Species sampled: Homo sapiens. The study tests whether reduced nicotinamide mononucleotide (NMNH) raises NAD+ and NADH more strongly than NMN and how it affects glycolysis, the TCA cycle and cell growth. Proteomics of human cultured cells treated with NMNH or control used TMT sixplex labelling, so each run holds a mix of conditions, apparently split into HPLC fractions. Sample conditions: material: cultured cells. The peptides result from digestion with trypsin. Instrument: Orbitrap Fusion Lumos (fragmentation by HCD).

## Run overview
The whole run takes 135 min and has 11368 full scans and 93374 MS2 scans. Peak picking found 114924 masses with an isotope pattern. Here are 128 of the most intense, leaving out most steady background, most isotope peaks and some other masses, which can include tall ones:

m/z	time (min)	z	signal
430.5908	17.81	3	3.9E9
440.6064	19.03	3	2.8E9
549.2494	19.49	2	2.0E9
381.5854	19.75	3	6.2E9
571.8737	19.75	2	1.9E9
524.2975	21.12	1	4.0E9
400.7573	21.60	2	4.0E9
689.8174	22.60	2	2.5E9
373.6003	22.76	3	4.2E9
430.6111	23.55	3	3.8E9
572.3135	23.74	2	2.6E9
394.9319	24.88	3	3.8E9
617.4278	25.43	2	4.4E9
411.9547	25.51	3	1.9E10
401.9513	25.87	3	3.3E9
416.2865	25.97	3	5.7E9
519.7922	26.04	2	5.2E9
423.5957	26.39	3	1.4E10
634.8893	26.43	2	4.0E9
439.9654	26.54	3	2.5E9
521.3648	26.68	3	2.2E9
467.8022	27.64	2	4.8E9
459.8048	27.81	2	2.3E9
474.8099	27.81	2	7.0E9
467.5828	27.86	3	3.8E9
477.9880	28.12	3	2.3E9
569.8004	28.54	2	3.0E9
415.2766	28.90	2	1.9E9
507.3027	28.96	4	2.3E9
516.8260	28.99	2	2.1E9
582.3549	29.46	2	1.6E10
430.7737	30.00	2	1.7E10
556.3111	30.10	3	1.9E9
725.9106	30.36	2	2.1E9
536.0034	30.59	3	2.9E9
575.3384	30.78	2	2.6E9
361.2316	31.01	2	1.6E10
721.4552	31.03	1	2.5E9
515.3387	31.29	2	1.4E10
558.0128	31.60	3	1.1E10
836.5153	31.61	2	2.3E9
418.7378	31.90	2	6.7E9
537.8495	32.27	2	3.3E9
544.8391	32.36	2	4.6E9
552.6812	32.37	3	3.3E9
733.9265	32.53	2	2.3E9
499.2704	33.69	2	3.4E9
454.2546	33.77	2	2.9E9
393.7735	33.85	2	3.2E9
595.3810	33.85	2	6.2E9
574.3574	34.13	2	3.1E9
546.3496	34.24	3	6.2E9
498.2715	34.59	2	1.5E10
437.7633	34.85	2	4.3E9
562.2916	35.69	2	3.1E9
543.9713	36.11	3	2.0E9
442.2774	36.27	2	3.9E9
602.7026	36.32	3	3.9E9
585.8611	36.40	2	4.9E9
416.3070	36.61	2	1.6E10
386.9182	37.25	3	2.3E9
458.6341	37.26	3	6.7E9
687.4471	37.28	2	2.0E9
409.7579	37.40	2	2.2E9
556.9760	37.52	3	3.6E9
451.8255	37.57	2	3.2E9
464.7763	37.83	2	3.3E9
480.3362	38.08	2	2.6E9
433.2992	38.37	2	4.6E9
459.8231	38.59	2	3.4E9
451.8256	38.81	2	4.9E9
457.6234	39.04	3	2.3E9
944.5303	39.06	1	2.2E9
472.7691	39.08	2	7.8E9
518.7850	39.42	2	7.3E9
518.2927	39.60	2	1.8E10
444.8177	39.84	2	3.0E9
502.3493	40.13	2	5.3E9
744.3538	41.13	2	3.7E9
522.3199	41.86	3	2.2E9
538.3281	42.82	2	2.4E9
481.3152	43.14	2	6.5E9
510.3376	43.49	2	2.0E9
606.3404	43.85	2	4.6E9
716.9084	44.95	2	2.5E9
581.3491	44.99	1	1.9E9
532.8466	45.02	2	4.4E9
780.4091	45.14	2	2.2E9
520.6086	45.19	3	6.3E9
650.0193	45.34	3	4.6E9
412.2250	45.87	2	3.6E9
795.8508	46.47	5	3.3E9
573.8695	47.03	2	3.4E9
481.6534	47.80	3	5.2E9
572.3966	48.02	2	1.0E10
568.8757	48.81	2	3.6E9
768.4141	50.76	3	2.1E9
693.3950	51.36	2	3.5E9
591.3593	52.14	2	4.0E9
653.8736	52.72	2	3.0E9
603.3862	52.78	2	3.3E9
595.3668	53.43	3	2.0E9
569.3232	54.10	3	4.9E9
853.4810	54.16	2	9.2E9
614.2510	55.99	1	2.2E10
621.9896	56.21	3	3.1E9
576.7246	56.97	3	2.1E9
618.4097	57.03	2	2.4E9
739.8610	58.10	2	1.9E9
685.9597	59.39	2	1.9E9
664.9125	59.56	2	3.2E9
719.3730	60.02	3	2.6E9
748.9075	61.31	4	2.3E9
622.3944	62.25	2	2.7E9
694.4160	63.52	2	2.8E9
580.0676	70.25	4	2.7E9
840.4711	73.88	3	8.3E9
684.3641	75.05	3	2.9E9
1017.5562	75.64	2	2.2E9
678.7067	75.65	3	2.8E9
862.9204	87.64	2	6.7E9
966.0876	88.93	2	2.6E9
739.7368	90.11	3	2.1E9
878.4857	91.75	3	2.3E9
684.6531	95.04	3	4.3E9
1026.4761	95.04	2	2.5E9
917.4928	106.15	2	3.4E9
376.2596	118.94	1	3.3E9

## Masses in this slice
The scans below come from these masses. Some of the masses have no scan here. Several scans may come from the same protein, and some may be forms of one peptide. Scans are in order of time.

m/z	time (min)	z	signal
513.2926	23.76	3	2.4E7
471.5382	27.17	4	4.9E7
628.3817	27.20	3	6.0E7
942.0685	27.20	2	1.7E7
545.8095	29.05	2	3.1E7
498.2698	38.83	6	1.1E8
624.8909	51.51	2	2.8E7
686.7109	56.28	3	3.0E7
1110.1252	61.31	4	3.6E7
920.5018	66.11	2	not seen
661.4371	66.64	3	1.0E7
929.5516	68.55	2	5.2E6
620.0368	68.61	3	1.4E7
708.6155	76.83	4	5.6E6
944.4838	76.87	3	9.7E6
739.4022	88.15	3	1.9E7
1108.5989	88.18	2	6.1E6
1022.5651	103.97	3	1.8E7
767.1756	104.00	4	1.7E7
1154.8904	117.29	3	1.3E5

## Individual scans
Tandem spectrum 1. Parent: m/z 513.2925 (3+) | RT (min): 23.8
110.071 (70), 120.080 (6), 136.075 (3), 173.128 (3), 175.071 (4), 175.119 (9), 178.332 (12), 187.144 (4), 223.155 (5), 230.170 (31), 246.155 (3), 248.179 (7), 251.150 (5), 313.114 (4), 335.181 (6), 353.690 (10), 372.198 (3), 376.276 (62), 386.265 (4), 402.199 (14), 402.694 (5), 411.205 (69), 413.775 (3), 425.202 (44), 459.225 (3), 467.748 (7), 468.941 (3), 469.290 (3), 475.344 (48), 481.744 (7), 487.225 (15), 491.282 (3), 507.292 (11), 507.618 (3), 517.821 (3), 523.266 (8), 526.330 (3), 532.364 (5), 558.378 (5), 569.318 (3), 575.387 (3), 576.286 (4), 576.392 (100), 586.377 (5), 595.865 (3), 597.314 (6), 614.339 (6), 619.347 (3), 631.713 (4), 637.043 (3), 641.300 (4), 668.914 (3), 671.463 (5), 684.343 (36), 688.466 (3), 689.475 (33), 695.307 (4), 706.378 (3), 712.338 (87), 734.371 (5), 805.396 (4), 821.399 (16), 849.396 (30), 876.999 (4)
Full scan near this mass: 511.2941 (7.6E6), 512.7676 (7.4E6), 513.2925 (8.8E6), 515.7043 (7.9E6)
Assignment: unidentified

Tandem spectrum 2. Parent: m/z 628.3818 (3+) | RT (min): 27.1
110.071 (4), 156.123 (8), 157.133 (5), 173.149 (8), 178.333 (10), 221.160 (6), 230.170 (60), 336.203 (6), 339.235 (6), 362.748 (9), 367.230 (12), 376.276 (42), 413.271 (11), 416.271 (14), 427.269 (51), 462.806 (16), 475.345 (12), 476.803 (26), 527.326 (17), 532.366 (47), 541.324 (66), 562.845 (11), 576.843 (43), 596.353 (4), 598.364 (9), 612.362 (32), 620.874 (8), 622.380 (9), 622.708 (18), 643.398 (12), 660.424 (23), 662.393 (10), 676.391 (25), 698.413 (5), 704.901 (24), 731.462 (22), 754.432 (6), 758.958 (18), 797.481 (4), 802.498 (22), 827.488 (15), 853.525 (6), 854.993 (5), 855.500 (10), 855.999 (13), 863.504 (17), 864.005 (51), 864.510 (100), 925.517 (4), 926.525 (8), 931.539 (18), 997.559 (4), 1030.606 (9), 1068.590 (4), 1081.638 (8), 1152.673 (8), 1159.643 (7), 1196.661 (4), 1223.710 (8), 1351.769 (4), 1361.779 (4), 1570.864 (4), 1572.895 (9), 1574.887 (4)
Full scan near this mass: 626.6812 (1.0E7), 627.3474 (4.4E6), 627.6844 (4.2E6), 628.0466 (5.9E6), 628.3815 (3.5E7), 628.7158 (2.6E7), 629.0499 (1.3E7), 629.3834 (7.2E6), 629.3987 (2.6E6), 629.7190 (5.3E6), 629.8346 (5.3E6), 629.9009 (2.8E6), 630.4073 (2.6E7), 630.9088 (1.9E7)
Assignment: (tmt)-HK(tmt)EVEAAQGVK(tmt)
Estimated confidence: secure
Matched peaks: H immonium = 110.071, cleaved tag = 230.170, a1 = 339.235, b2++ = 362.748, b1 = 367.230, y1 = 376.276, b3++ = 427.269, y2 = 475.345, b4++ = 476.803, y3 = 532.366, b5++ = 541.324, b6++ = 576.843, b7++ = 612.362, prec-H2O+++ = 622.380, prec-NH3+++ = 622.708, y4-NH3 = 643.398, y4 = 660.424, b8++ = 676.391, b9++ = 704.901, y5 = 731.462, b10++ = 754.432, y10++ = 758.958, y6 = 802.498, b3 = 853.525, y7 = 931.539, y8 = 1030.606, b5 = 1081.638, b6 = 1152.673, y9 = 1159.643, b7 = 1223.710, b8 = 1351.769

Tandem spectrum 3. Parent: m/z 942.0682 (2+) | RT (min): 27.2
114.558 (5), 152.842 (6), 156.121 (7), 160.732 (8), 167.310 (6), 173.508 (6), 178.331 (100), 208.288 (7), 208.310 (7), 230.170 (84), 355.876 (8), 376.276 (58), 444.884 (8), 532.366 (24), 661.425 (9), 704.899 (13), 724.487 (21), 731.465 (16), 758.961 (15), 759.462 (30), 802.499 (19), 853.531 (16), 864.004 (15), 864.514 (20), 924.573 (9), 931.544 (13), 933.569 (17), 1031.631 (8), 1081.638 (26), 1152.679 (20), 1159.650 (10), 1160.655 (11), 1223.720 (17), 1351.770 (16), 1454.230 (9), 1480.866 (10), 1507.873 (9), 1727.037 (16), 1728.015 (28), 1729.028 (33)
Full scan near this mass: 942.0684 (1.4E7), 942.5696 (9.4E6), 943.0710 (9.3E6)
Same neutral mass as scan 2, at another charge and at about the same time. The peaks in common include scan 2's b9++, y1, y3, y5, y6, y7, y9 and y10++.
Assignment: (tmt)-HK(tmt)EVEAAQGVK(tmt)
Estimated confidence: secure
Matched peaks: cleaved tag = 230.170, y1 = 376.276, y3 = 532.366, b9++ = 704.899, b2 = 724.487, y5 = 731.465, y10++ = 758.961, y6 = 802.499, b3 = 853.531, y7 = 931.544, prec-NH3++ = 933.569, b5 = 1081.638, b6 = 1152.679, y9 = 1159.650, y9 isotope = 1160.655, b7 = 1223.720, b8 = 1351.770, b10 = 1507.873

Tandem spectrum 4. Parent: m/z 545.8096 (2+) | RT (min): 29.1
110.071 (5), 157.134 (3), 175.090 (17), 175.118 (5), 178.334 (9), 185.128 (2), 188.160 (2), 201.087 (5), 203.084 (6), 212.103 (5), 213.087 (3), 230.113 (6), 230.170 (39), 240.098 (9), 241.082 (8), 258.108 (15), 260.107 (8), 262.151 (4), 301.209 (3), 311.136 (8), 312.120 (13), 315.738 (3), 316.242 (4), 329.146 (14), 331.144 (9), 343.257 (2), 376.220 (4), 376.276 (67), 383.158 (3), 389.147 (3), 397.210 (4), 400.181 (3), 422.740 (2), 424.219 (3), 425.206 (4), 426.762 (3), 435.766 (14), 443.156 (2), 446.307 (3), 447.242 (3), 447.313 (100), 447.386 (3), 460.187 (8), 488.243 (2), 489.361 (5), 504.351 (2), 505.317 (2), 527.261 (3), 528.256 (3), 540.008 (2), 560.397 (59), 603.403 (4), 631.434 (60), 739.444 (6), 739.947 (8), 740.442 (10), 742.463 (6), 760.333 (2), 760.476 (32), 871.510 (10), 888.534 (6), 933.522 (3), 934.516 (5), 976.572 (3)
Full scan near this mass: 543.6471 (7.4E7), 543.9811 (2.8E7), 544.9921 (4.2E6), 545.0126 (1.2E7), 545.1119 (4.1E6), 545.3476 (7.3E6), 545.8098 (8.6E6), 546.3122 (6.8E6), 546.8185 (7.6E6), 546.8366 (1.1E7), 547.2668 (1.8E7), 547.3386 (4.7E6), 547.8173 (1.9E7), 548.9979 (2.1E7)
Assignment: AMQEALAK(tmt)
Estimated confidence: secure
Matched peaks: AL-CO internal = 157.134, a2 = 175.090, AL internal = 185.128, EA internal = 201.087, b2 = 203.084, QE-CO internal = 230.113, cleaved tag = 230.170, QE-H2O internal = 240.098, QE internal = 258.108, MQ internal = 260.107, QEA-H2O internal = 311.136, QEA internal = 329.146, b3 = 331.144, y1 = 376.276, MQE internal = 389.147, y6-H2O++ = 435.766, b4-NH3 = 443.156, y2 = 447.313, b4 = 460.187, y3 = 560.397, y4 = 631.434, y5-H2O = 742.463, y5 = 760.476, y6-NH3 = 871.510, y6 = 888.534

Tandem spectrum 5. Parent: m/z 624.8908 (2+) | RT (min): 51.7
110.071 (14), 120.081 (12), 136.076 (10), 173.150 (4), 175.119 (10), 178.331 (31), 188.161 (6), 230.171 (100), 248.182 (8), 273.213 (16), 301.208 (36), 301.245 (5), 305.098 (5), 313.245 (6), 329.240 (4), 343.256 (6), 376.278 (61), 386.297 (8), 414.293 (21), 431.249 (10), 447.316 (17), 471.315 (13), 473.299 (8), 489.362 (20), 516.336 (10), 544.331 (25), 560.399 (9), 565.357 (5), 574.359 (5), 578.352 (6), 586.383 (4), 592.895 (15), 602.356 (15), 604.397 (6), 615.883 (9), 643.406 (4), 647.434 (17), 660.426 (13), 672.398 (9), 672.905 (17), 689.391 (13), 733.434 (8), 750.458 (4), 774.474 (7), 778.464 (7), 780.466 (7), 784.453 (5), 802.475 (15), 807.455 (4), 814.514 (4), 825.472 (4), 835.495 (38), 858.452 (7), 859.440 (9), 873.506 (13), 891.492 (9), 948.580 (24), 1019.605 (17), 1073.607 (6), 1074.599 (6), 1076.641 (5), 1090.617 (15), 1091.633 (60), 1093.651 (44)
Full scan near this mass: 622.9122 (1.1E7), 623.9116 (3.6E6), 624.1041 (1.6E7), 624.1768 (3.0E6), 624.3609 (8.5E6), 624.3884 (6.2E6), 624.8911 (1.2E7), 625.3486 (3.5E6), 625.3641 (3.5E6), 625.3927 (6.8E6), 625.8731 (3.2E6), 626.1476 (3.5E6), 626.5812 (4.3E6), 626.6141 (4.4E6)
Assignment: (tmt)-AIGMSLAK(tmt)
Estimated confidence: secure
Matched peaks: cleaved tag = 230.171, a1 = 273.213, b1 = 301.208, y1 = 376.278, a2 = 386.297, b2 = 414.293, y2 = 447.316, b3 = 471.315, y3 = 560.399, a4 = 574.359, b4 = 602.356, prec-H2O++ = 615.883, y4 = 647.434, b5 = 689.391, a6 = 774.474, b6 = 802.475, y6 = 835.495, b7 = 873.506, y7 = 948.580

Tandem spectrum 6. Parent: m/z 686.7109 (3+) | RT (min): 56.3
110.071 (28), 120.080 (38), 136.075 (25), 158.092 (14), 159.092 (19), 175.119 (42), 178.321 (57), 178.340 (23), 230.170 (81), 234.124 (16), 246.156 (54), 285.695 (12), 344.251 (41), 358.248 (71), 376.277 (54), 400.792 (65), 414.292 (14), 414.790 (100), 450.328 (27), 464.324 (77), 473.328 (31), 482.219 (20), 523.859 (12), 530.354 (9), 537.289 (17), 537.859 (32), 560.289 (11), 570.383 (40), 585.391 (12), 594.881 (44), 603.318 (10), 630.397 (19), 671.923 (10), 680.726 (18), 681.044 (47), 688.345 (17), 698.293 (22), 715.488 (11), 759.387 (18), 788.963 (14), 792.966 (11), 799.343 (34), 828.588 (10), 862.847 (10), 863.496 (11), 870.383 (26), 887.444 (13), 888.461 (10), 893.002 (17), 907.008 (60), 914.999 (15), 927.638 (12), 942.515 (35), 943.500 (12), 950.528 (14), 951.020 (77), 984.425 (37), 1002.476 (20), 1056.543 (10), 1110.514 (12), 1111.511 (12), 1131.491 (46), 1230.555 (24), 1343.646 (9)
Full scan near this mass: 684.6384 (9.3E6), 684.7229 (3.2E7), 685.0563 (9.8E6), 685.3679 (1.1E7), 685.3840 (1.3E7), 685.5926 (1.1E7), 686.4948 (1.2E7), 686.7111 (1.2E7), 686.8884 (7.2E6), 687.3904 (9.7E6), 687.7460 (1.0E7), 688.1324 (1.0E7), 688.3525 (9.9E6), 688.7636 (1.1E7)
Assignment: (tmt)-K(tmt)GAIVFNATSEFC(cam)R
Estimated confidence: secure
Matched peaks: F immonium = 120.080, y1-NH3 = 158.092, y1 = 175.119, cleaved tag = 230.170, b3++ = 358.248, b4++ = 414.790, b5++ = 464.324, y3 = 482.219, b6++ = 537.859, b7++ = 594.881, b8++ = 630.397, b9-H2O++ = 671.923, prec-NH3+++ = 681.044, y5 = 698.293, b3 = 715.488, b11++ = 788.963, y6 = 799.343, y7 = 870.383, b5 = 927.638, b13++ = 942.515, y8 = 984.425, y9 = 1131.491, y10 = 1230.555, y11 = 1343.646

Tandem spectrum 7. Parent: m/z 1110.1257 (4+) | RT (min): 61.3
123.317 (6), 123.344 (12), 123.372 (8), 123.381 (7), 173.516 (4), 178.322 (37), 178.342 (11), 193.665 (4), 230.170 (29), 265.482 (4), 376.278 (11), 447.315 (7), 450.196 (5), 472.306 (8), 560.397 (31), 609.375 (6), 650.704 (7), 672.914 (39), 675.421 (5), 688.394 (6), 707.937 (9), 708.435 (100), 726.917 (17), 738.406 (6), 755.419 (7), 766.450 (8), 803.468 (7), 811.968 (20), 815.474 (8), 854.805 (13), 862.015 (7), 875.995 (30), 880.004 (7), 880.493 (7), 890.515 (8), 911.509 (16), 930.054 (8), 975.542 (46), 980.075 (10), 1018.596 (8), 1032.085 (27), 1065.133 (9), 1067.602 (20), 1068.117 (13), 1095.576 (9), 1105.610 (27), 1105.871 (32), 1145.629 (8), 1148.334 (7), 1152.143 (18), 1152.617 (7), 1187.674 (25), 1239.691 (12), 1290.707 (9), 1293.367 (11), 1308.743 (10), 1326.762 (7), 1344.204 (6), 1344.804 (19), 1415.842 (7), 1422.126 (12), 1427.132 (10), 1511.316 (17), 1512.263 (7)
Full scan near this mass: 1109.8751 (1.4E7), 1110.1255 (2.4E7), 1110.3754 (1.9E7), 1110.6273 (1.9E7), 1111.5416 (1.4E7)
Assignment: not identified

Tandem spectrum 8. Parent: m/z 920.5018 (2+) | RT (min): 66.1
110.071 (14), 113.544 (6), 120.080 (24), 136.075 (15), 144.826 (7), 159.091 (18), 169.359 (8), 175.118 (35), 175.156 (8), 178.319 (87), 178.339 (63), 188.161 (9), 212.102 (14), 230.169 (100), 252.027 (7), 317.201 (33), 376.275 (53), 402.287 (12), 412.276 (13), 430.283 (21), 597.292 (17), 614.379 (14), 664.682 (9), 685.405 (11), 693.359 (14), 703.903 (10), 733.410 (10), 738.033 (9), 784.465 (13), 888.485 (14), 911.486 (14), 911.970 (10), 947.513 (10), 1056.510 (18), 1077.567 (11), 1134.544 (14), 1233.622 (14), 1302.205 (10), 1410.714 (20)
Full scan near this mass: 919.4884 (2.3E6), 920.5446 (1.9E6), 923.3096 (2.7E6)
Assignment: (tmt)-SLPSAVYC(cam)IEDK(tmt)
Estimated confidence: favoured
Matched peaks: Y immonium = 136.075, cleaved tag = 230.169, b1 = 317.201, y1 = 376.275, a2 = 402.287, b2-H2O = 412.276, b2 = 430.283, b4 = 614.379, b5 = 685.405, b6 = 784.465, prec-H2O++ = 911.486, prec-NH3++ = 911.970, y6 = 1056.510, y10 = 1410.714

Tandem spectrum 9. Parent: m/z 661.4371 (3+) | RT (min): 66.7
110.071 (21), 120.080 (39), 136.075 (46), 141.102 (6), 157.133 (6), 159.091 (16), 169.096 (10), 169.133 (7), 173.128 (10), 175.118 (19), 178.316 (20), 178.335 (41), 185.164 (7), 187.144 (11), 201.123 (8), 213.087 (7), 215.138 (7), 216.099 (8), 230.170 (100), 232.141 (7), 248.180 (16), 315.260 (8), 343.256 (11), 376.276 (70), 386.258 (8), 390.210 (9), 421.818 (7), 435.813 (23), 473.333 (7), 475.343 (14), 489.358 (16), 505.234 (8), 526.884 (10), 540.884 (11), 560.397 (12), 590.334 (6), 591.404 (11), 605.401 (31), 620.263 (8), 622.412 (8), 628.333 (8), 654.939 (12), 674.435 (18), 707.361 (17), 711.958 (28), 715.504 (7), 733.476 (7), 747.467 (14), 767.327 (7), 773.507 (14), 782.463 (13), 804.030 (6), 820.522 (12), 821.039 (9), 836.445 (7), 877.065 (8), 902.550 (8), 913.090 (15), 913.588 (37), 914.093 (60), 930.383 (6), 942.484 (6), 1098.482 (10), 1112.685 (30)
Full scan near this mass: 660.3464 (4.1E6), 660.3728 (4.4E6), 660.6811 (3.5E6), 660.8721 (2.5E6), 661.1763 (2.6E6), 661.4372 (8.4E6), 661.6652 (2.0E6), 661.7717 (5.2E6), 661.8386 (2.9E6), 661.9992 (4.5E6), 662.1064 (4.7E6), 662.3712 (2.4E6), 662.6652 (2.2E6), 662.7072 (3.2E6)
Assignment: (tmt)-LGLK(tmt)PLEVNAIK(tmt)
Estimated confidence: secure
Matched peaks: cleaved tag = 230.170, a1 = 315.260, b1 = 343.256, y1 = 376.276, b4++ = 435.813, y2 = 489.358, b6++ = 540.884, y3 = 560.397, b7++ = 605.401, b8++ = 654.939, y4 = 674.435, b9++ = 711.958, b10++ = 747.467, y5 = 773.507, b11++ = 804.030, y11++ = 820.522, y6 = 902.550, y8 = 1112.685

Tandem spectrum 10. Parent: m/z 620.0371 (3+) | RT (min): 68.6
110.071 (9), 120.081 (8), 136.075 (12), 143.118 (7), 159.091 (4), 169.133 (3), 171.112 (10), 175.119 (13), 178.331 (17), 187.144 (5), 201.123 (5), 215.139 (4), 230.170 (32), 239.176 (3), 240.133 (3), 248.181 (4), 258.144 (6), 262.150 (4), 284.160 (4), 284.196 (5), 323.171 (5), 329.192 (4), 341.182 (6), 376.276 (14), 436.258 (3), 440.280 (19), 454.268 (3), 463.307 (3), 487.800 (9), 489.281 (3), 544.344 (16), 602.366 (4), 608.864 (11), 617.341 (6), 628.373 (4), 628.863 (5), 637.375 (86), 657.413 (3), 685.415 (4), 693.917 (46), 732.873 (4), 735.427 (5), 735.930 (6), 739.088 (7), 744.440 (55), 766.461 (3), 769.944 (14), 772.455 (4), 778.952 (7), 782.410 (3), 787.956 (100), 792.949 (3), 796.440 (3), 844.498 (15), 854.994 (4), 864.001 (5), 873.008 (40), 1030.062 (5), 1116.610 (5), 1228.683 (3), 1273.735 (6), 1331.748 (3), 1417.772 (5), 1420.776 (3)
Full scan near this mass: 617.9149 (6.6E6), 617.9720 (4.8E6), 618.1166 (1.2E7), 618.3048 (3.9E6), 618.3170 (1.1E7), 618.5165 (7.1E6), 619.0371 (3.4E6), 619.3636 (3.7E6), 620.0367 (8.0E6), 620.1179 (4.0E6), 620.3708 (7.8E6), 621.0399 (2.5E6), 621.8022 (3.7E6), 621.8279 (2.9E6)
Assignment: LGLSTLGELK(tmt)QNLSR
Estimated confidence: secure
Matched peaks: a2 = 143.118, b2 = 171.112, y1 = 175.119, TL-CO internal = 187.144, LS internal = 201.123, TL internal = 215.139, cleaved tag = 230.170, GLS-H2O internal = 240.133, GLS internal = 258.144, y2 = 262.150, b3 = 284.196, b5-H2O = 454.268, y6++ = 487.800, y4 = 489.281, y7++ = 544.344, y8++ = 608.864, y5 = 617.341, y9-H2O++ = 628.373, y9-NH3++ = 628.863, y9++ = 637.375, GELK(tmt) internal = 657.413, b11++ = 685.415, y10++ = 693.917, y11-NH3++ = 735.930, y11++ = 744.440, y12-H2O++ = 778.952, y12++ = 787.956, y13++ = 844.498, y14-H2O++ = 864.001, y14++ = 873.008, y9 = 1273.735

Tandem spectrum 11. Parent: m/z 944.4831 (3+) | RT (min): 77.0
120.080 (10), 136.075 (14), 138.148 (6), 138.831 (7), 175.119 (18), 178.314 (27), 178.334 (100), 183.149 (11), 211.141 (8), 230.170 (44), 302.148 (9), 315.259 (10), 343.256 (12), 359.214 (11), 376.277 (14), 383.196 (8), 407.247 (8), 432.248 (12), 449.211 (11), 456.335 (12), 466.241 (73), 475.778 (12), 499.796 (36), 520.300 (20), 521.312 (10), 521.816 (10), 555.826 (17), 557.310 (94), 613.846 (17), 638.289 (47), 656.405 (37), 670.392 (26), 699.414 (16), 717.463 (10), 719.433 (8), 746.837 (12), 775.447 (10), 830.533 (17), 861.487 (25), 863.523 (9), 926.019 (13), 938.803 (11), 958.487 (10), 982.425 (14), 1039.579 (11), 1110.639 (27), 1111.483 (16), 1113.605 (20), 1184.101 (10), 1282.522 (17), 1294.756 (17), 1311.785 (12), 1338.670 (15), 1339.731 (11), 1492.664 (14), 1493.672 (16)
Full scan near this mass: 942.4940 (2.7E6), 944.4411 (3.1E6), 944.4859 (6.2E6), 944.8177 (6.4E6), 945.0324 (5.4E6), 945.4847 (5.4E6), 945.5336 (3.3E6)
Assignment: (tmt)-EVVVRADDLLPLGDQTQDGDFGSR
Estimated confidence: secure
Matched peaks: F immonium = 120.080, y1 = 175.119, cleaved tag = 230.170, y3-NH3 = 302.148, b1 = 359.214, y4-NH3 = 449.211, y4 = 466.241, b7++ = 499.796, b8++ = 557.310, b9++ = 613.846, y6 = 638.289, b10++ = 670.392, y14++ = 746.837, b14++ = 861.487, prec-NH3+++ = 938.803, y9 = 982.425, b8 = 1113.605, y12 = 1282.522, y14 = 1492.664, y14 isotope = 1493.672

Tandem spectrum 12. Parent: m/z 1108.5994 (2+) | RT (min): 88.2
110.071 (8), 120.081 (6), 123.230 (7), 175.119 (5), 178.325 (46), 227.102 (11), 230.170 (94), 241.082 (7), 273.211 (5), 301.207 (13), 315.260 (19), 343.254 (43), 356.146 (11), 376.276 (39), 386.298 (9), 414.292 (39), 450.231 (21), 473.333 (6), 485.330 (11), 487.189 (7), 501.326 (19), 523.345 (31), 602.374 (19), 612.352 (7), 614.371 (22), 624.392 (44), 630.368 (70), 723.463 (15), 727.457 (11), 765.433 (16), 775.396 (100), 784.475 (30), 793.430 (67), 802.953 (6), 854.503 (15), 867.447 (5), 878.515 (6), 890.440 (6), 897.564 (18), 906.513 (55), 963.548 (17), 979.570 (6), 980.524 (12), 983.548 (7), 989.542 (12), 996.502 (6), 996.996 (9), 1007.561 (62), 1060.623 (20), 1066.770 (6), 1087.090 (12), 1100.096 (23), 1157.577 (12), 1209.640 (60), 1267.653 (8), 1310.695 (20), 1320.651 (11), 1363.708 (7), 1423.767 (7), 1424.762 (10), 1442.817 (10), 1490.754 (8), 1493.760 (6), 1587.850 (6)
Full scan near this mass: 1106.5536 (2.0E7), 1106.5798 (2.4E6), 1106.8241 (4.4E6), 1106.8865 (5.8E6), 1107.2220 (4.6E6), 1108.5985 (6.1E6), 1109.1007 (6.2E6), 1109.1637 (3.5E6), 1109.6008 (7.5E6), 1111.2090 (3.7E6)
Assignment: (tmt)-LASEYLTPEEMVTFK(tmt)
Estimated confidence: secure
Matched peaks: F immonium = 120.081, PE internal = 227.102, cleaved tag = 230.170, a1 = 315.260, b1 = 343.254, PEE internal = 356.146, y1 = 376.276, a2 = 386.298, b2 = 414.292, a3 = 473.333, PEEM internal = 487.189, b3 = 501.326, y2 = 523.345, a4 = 602.374, b4-H2O = 612.352, y3 = 624.392, b4 = 630.368, y4 = 723.463, a5 = 765.433, b5 = 793.430, y5 = 854.503, a6 = 878.515, b6 = 906.513, a7 = 979.570, y6 = 983.548, b7 = 1007.561, prec-NH3++ = 1100.096, y8 = 1209.640, y9 = 1310.695, y10 = 1423.767, y10 isotope = 1424.762

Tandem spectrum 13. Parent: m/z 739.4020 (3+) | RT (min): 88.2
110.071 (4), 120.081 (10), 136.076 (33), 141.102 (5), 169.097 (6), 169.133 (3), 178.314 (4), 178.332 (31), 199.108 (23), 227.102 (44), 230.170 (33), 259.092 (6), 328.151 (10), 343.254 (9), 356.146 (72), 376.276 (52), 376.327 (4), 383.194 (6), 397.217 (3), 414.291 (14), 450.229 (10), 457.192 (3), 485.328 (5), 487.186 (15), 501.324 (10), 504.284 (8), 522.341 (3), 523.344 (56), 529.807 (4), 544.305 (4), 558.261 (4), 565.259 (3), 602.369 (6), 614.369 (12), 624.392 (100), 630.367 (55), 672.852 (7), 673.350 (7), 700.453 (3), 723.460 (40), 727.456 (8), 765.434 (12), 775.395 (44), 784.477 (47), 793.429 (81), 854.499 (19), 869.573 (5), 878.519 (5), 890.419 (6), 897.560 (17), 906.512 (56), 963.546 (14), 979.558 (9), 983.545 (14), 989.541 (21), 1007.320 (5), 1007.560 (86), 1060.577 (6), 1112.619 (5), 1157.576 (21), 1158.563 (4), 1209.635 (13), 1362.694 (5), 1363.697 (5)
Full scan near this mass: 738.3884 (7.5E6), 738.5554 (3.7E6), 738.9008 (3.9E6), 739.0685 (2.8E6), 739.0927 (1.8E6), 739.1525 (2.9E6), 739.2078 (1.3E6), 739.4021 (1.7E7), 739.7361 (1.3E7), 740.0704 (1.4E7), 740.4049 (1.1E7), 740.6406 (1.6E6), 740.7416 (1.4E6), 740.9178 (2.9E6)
Same neutral mass as scan 12, at another charge and at about the same time. Recurring here: that scan's b7, y1, y2, y3, y4, y5, y6 and y8.
Assignment: (tmt)-LASEYLTPEEMVTFK(tmt)
Estimated confidence: secure
Matched peaks: F immonium = 120.081, Y immonium = 136.076, TP internal = 199.108, PE internal = 227.102, cleaved tag = 230.170, EE internal = 259.092, TPE internal = 328.151, b1 = 343.254, PEE internal = 356.146, y1 = 376.276, b2 = 414.291, TPEE internal = 457.192, PEEM internal = 487.186, b3 = 501.324, y2 = 523.344, a4 = 602.369, y3 = 624.392, b4 = 630.367, y4 = 723.460, a5 = 765.434, b5 = 793.429, y5 = 854.499, a6 = 878.519, b6 = 906.512, y6 = 983.545, b7-H2O = 989.541, b7 = 1007.560, y8 = 1209.635, b10 = 1362.694, b10 isotope = 1363.697

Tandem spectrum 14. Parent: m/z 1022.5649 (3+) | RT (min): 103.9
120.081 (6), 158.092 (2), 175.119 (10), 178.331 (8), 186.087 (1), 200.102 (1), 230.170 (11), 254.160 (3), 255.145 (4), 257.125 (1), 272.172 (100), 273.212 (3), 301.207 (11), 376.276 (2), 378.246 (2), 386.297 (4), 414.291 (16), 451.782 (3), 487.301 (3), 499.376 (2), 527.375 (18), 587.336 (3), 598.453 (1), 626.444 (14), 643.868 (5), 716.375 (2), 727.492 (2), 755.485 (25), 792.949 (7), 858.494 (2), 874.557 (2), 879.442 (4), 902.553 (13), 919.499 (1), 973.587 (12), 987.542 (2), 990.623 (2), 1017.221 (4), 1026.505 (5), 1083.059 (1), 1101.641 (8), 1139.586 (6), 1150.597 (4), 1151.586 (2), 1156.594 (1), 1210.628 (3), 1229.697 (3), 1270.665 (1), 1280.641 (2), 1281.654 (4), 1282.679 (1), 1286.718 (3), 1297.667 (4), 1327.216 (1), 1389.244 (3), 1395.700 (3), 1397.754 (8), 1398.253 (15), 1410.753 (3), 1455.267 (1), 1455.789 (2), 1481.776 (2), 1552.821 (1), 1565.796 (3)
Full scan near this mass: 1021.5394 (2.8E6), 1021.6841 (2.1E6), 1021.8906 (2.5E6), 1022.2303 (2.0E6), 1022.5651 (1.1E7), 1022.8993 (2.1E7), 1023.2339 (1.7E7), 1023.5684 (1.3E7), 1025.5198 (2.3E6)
Assignment: (tmt)-AIIVEFAQQGLNAALFYENK(tmt)DPR
Estimated confidence: secure
Matched peaks: F immonium = 120.081, y1-NH3 = 158.092, y1 = 175.119, QG internal = 186.087, AQ internal = 200.102, cleaved tag = 230.170, y2-H2O = 254.160, y2-NH3 = 255.145, QQ internal = 257.125, y2 = 272.172, a1 = 273.212, b1 = 301.207, a2 = 386.297, b2 = 414.291, a3 = 499.376, b3 = 527.375, NK(tmt)D internal = 587.336, b4 = 626.444, ENK(tmt)D internal = 716.375, a5 = 727.492, b5 = 755.485, y5 = 858.494, a6 = 874.557, b6 = 902.553, b7 = 973.587, y6 = 987.542, b8 = 1101.641, y7 = 1150.597, b9 = 1229.697, y8-NH3 = 1280.641, b10 = 1286.718, y8 = 1297.667, b21-NH3++ = 1389.244, b21++ = 1397.754, b21++ isotope = 1398.253, y9 = 1410.753, y10 = 1481.776, y11 = 1552.821

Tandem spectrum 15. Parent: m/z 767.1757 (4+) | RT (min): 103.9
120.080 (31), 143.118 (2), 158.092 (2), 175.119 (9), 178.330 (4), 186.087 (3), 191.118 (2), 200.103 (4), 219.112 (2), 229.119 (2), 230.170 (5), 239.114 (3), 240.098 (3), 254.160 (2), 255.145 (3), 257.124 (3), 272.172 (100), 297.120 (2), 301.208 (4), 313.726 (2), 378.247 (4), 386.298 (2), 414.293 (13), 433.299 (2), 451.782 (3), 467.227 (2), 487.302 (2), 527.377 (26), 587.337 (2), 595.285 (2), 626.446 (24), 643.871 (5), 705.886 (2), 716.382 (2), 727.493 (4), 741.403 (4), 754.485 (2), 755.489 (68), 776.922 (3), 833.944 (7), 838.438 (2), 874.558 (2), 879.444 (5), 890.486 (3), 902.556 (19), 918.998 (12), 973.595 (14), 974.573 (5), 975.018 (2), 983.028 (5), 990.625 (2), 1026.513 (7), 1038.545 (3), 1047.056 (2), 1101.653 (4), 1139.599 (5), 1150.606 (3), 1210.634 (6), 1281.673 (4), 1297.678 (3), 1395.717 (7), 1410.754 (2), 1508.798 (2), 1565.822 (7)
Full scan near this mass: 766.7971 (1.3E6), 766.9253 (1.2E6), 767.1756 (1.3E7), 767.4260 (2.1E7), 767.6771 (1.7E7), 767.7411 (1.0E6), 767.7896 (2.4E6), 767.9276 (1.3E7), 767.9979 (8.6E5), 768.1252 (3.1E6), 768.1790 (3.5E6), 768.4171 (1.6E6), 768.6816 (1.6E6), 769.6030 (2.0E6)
Same neutral mass as scan 14, in a different charge state and at about the same time. Recurring here: that scan's b6, b7, b8, y1, y2, y7, y8 and y9.
Assignment: (tmt)-AIIVEFAQQGLNAALFYENK(tmt)DPR
Estimated confidence: secure
Matched peaks: F immonium = 120.080, y1-NH3 = 158.092, y1 = 175.119, QG internal = 186.087, FA-CO internal = 191.118, AQ internal = 200.103, FA internal = 219.112, VE internal = 229.119, cleaved tag = 230.170, y2-H2O = 254.160, y2-NH3 = 255.145, QQ internal = 257.124, y2 = 272.172, b1 = 301.208, a2 = 386.298, b2 = 414.293, b3 = 527.377, NK(tmt)D internal = 587.337, b4 = 626.446, y9++ = 705.886, ENK(tmt)D internal = 716.382, a5 = 727.493, y10++ = 741.403, b5 = 755.489, y11++ = 776.922, y12++ = 833.944, a6 = 874.558, y13++ = 890.486, b6 = 902.556, y14++ = 918.998, b7 = 973.595, y15++ = 983.028, y16-NH3++ = 1038.545, y16++ = 1047.056, b8 = 1101.653, y7 = 1150.606, y8 = 1297.678, y9 = 1410.754

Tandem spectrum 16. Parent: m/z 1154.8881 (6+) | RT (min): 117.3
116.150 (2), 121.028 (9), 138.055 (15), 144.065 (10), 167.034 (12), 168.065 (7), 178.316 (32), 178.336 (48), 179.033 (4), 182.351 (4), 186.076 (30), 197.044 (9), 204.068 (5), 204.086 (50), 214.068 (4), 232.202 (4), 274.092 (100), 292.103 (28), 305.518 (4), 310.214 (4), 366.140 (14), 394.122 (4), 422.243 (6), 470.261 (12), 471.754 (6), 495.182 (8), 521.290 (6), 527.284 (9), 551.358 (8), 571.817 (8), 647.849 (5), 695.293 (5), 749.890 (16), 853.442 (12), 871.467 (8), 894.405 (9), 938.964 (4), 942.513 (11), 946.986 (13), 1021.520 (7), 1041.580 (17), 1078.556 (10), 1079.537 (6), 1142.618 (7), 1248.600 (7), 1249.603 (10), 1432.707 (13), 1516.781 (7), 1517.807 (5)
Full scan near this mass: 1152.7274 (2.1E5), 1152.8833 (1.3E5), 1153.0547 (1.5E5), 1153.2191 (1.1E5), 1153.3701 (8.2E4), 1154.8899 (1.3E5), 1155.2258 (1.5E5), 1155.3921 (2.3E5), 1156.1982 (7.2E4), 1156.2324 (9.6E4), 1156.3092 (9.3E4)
Assignment: no reliable match

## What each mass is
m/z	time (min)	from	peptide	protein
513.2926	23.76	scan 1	unknown	-
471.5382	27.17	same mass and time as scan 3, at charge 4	(tmt)-HK(tmt)EVEAAQGVK(tmt)	EIF5B
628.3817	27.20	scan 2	(tmt)-HK(tmt)EVEAAQGVK(tmt)	EIF5B
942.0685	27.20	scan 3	(tmt)-HK(tmt)EVEAAQGVK(tmt)	EIF5B
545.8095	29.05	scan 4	AMQEALAK(tmt)	EIF5B
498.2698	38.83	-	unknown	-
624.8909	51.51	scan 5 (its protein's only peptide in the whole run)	(tmt)-AIGMSLAK(tmt)	AUH (rests on one peptide)
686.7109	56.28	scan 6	(tmt)-K(tmt)GAIVFNATSEFC(cam)R	SART1
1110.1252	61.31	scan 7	unknown	-
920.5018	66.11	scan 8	(tmt)-SLPSAVYC(cam)IEDK(tmt) (uncertain)	SART1, if the peptide is right
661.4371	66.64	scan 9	(tmt)-LGLK(tmt)PLEVNAIK(tmt)	SART1
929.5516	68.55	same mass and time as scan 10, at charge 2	LGLSTLGELK(tmt)QNLSR	TPD52L2
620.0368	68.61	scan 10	LGLSTLGELK(tmt)QNLSR	TPD52L2
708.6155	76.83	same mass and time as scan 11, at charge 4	(tmt)-EVVVRADDLLPLGDQTQDGDFGSR	SART1
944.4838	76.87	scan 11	(tmt)-EVVVRADDLLPLGDQTQDGDFGSR	SART1
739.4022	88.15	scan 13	(tmt)-LASEYLTPEEMVTFK(tmt)	SART1
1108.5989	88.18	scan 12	(tmt)-LASEYLTPEEMVTFK(tmt)	SART1
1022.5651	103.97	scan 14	(tmt)-AIIVEFAQQGLNAALFYENK(tmt)DPR	EIF5B
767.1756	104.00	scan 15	(tmt)-AIIVEFAQQGLNAALFYENK(tmt)DPR	EIF5B
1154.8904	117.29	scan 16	unknown	-

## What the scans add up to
- Scans 2, 3, 4, 14 and 15: 3 peptides of Eukaryotic translation initiation factor 5B (EIF5B, O60841). These scans cover residues 343-350, 793-815 and 922-932 of its 1220 residues.
- Scans 6, 9, 11, 12 and 13: 4 peptides of U4/U6.U5 tri-snRNP-associated protein 1 (SART1, O43290). These scans cover residues 130-141, 386-400, 415-438 and 548-561 of its 800 residues. Scan 8 may belong here too.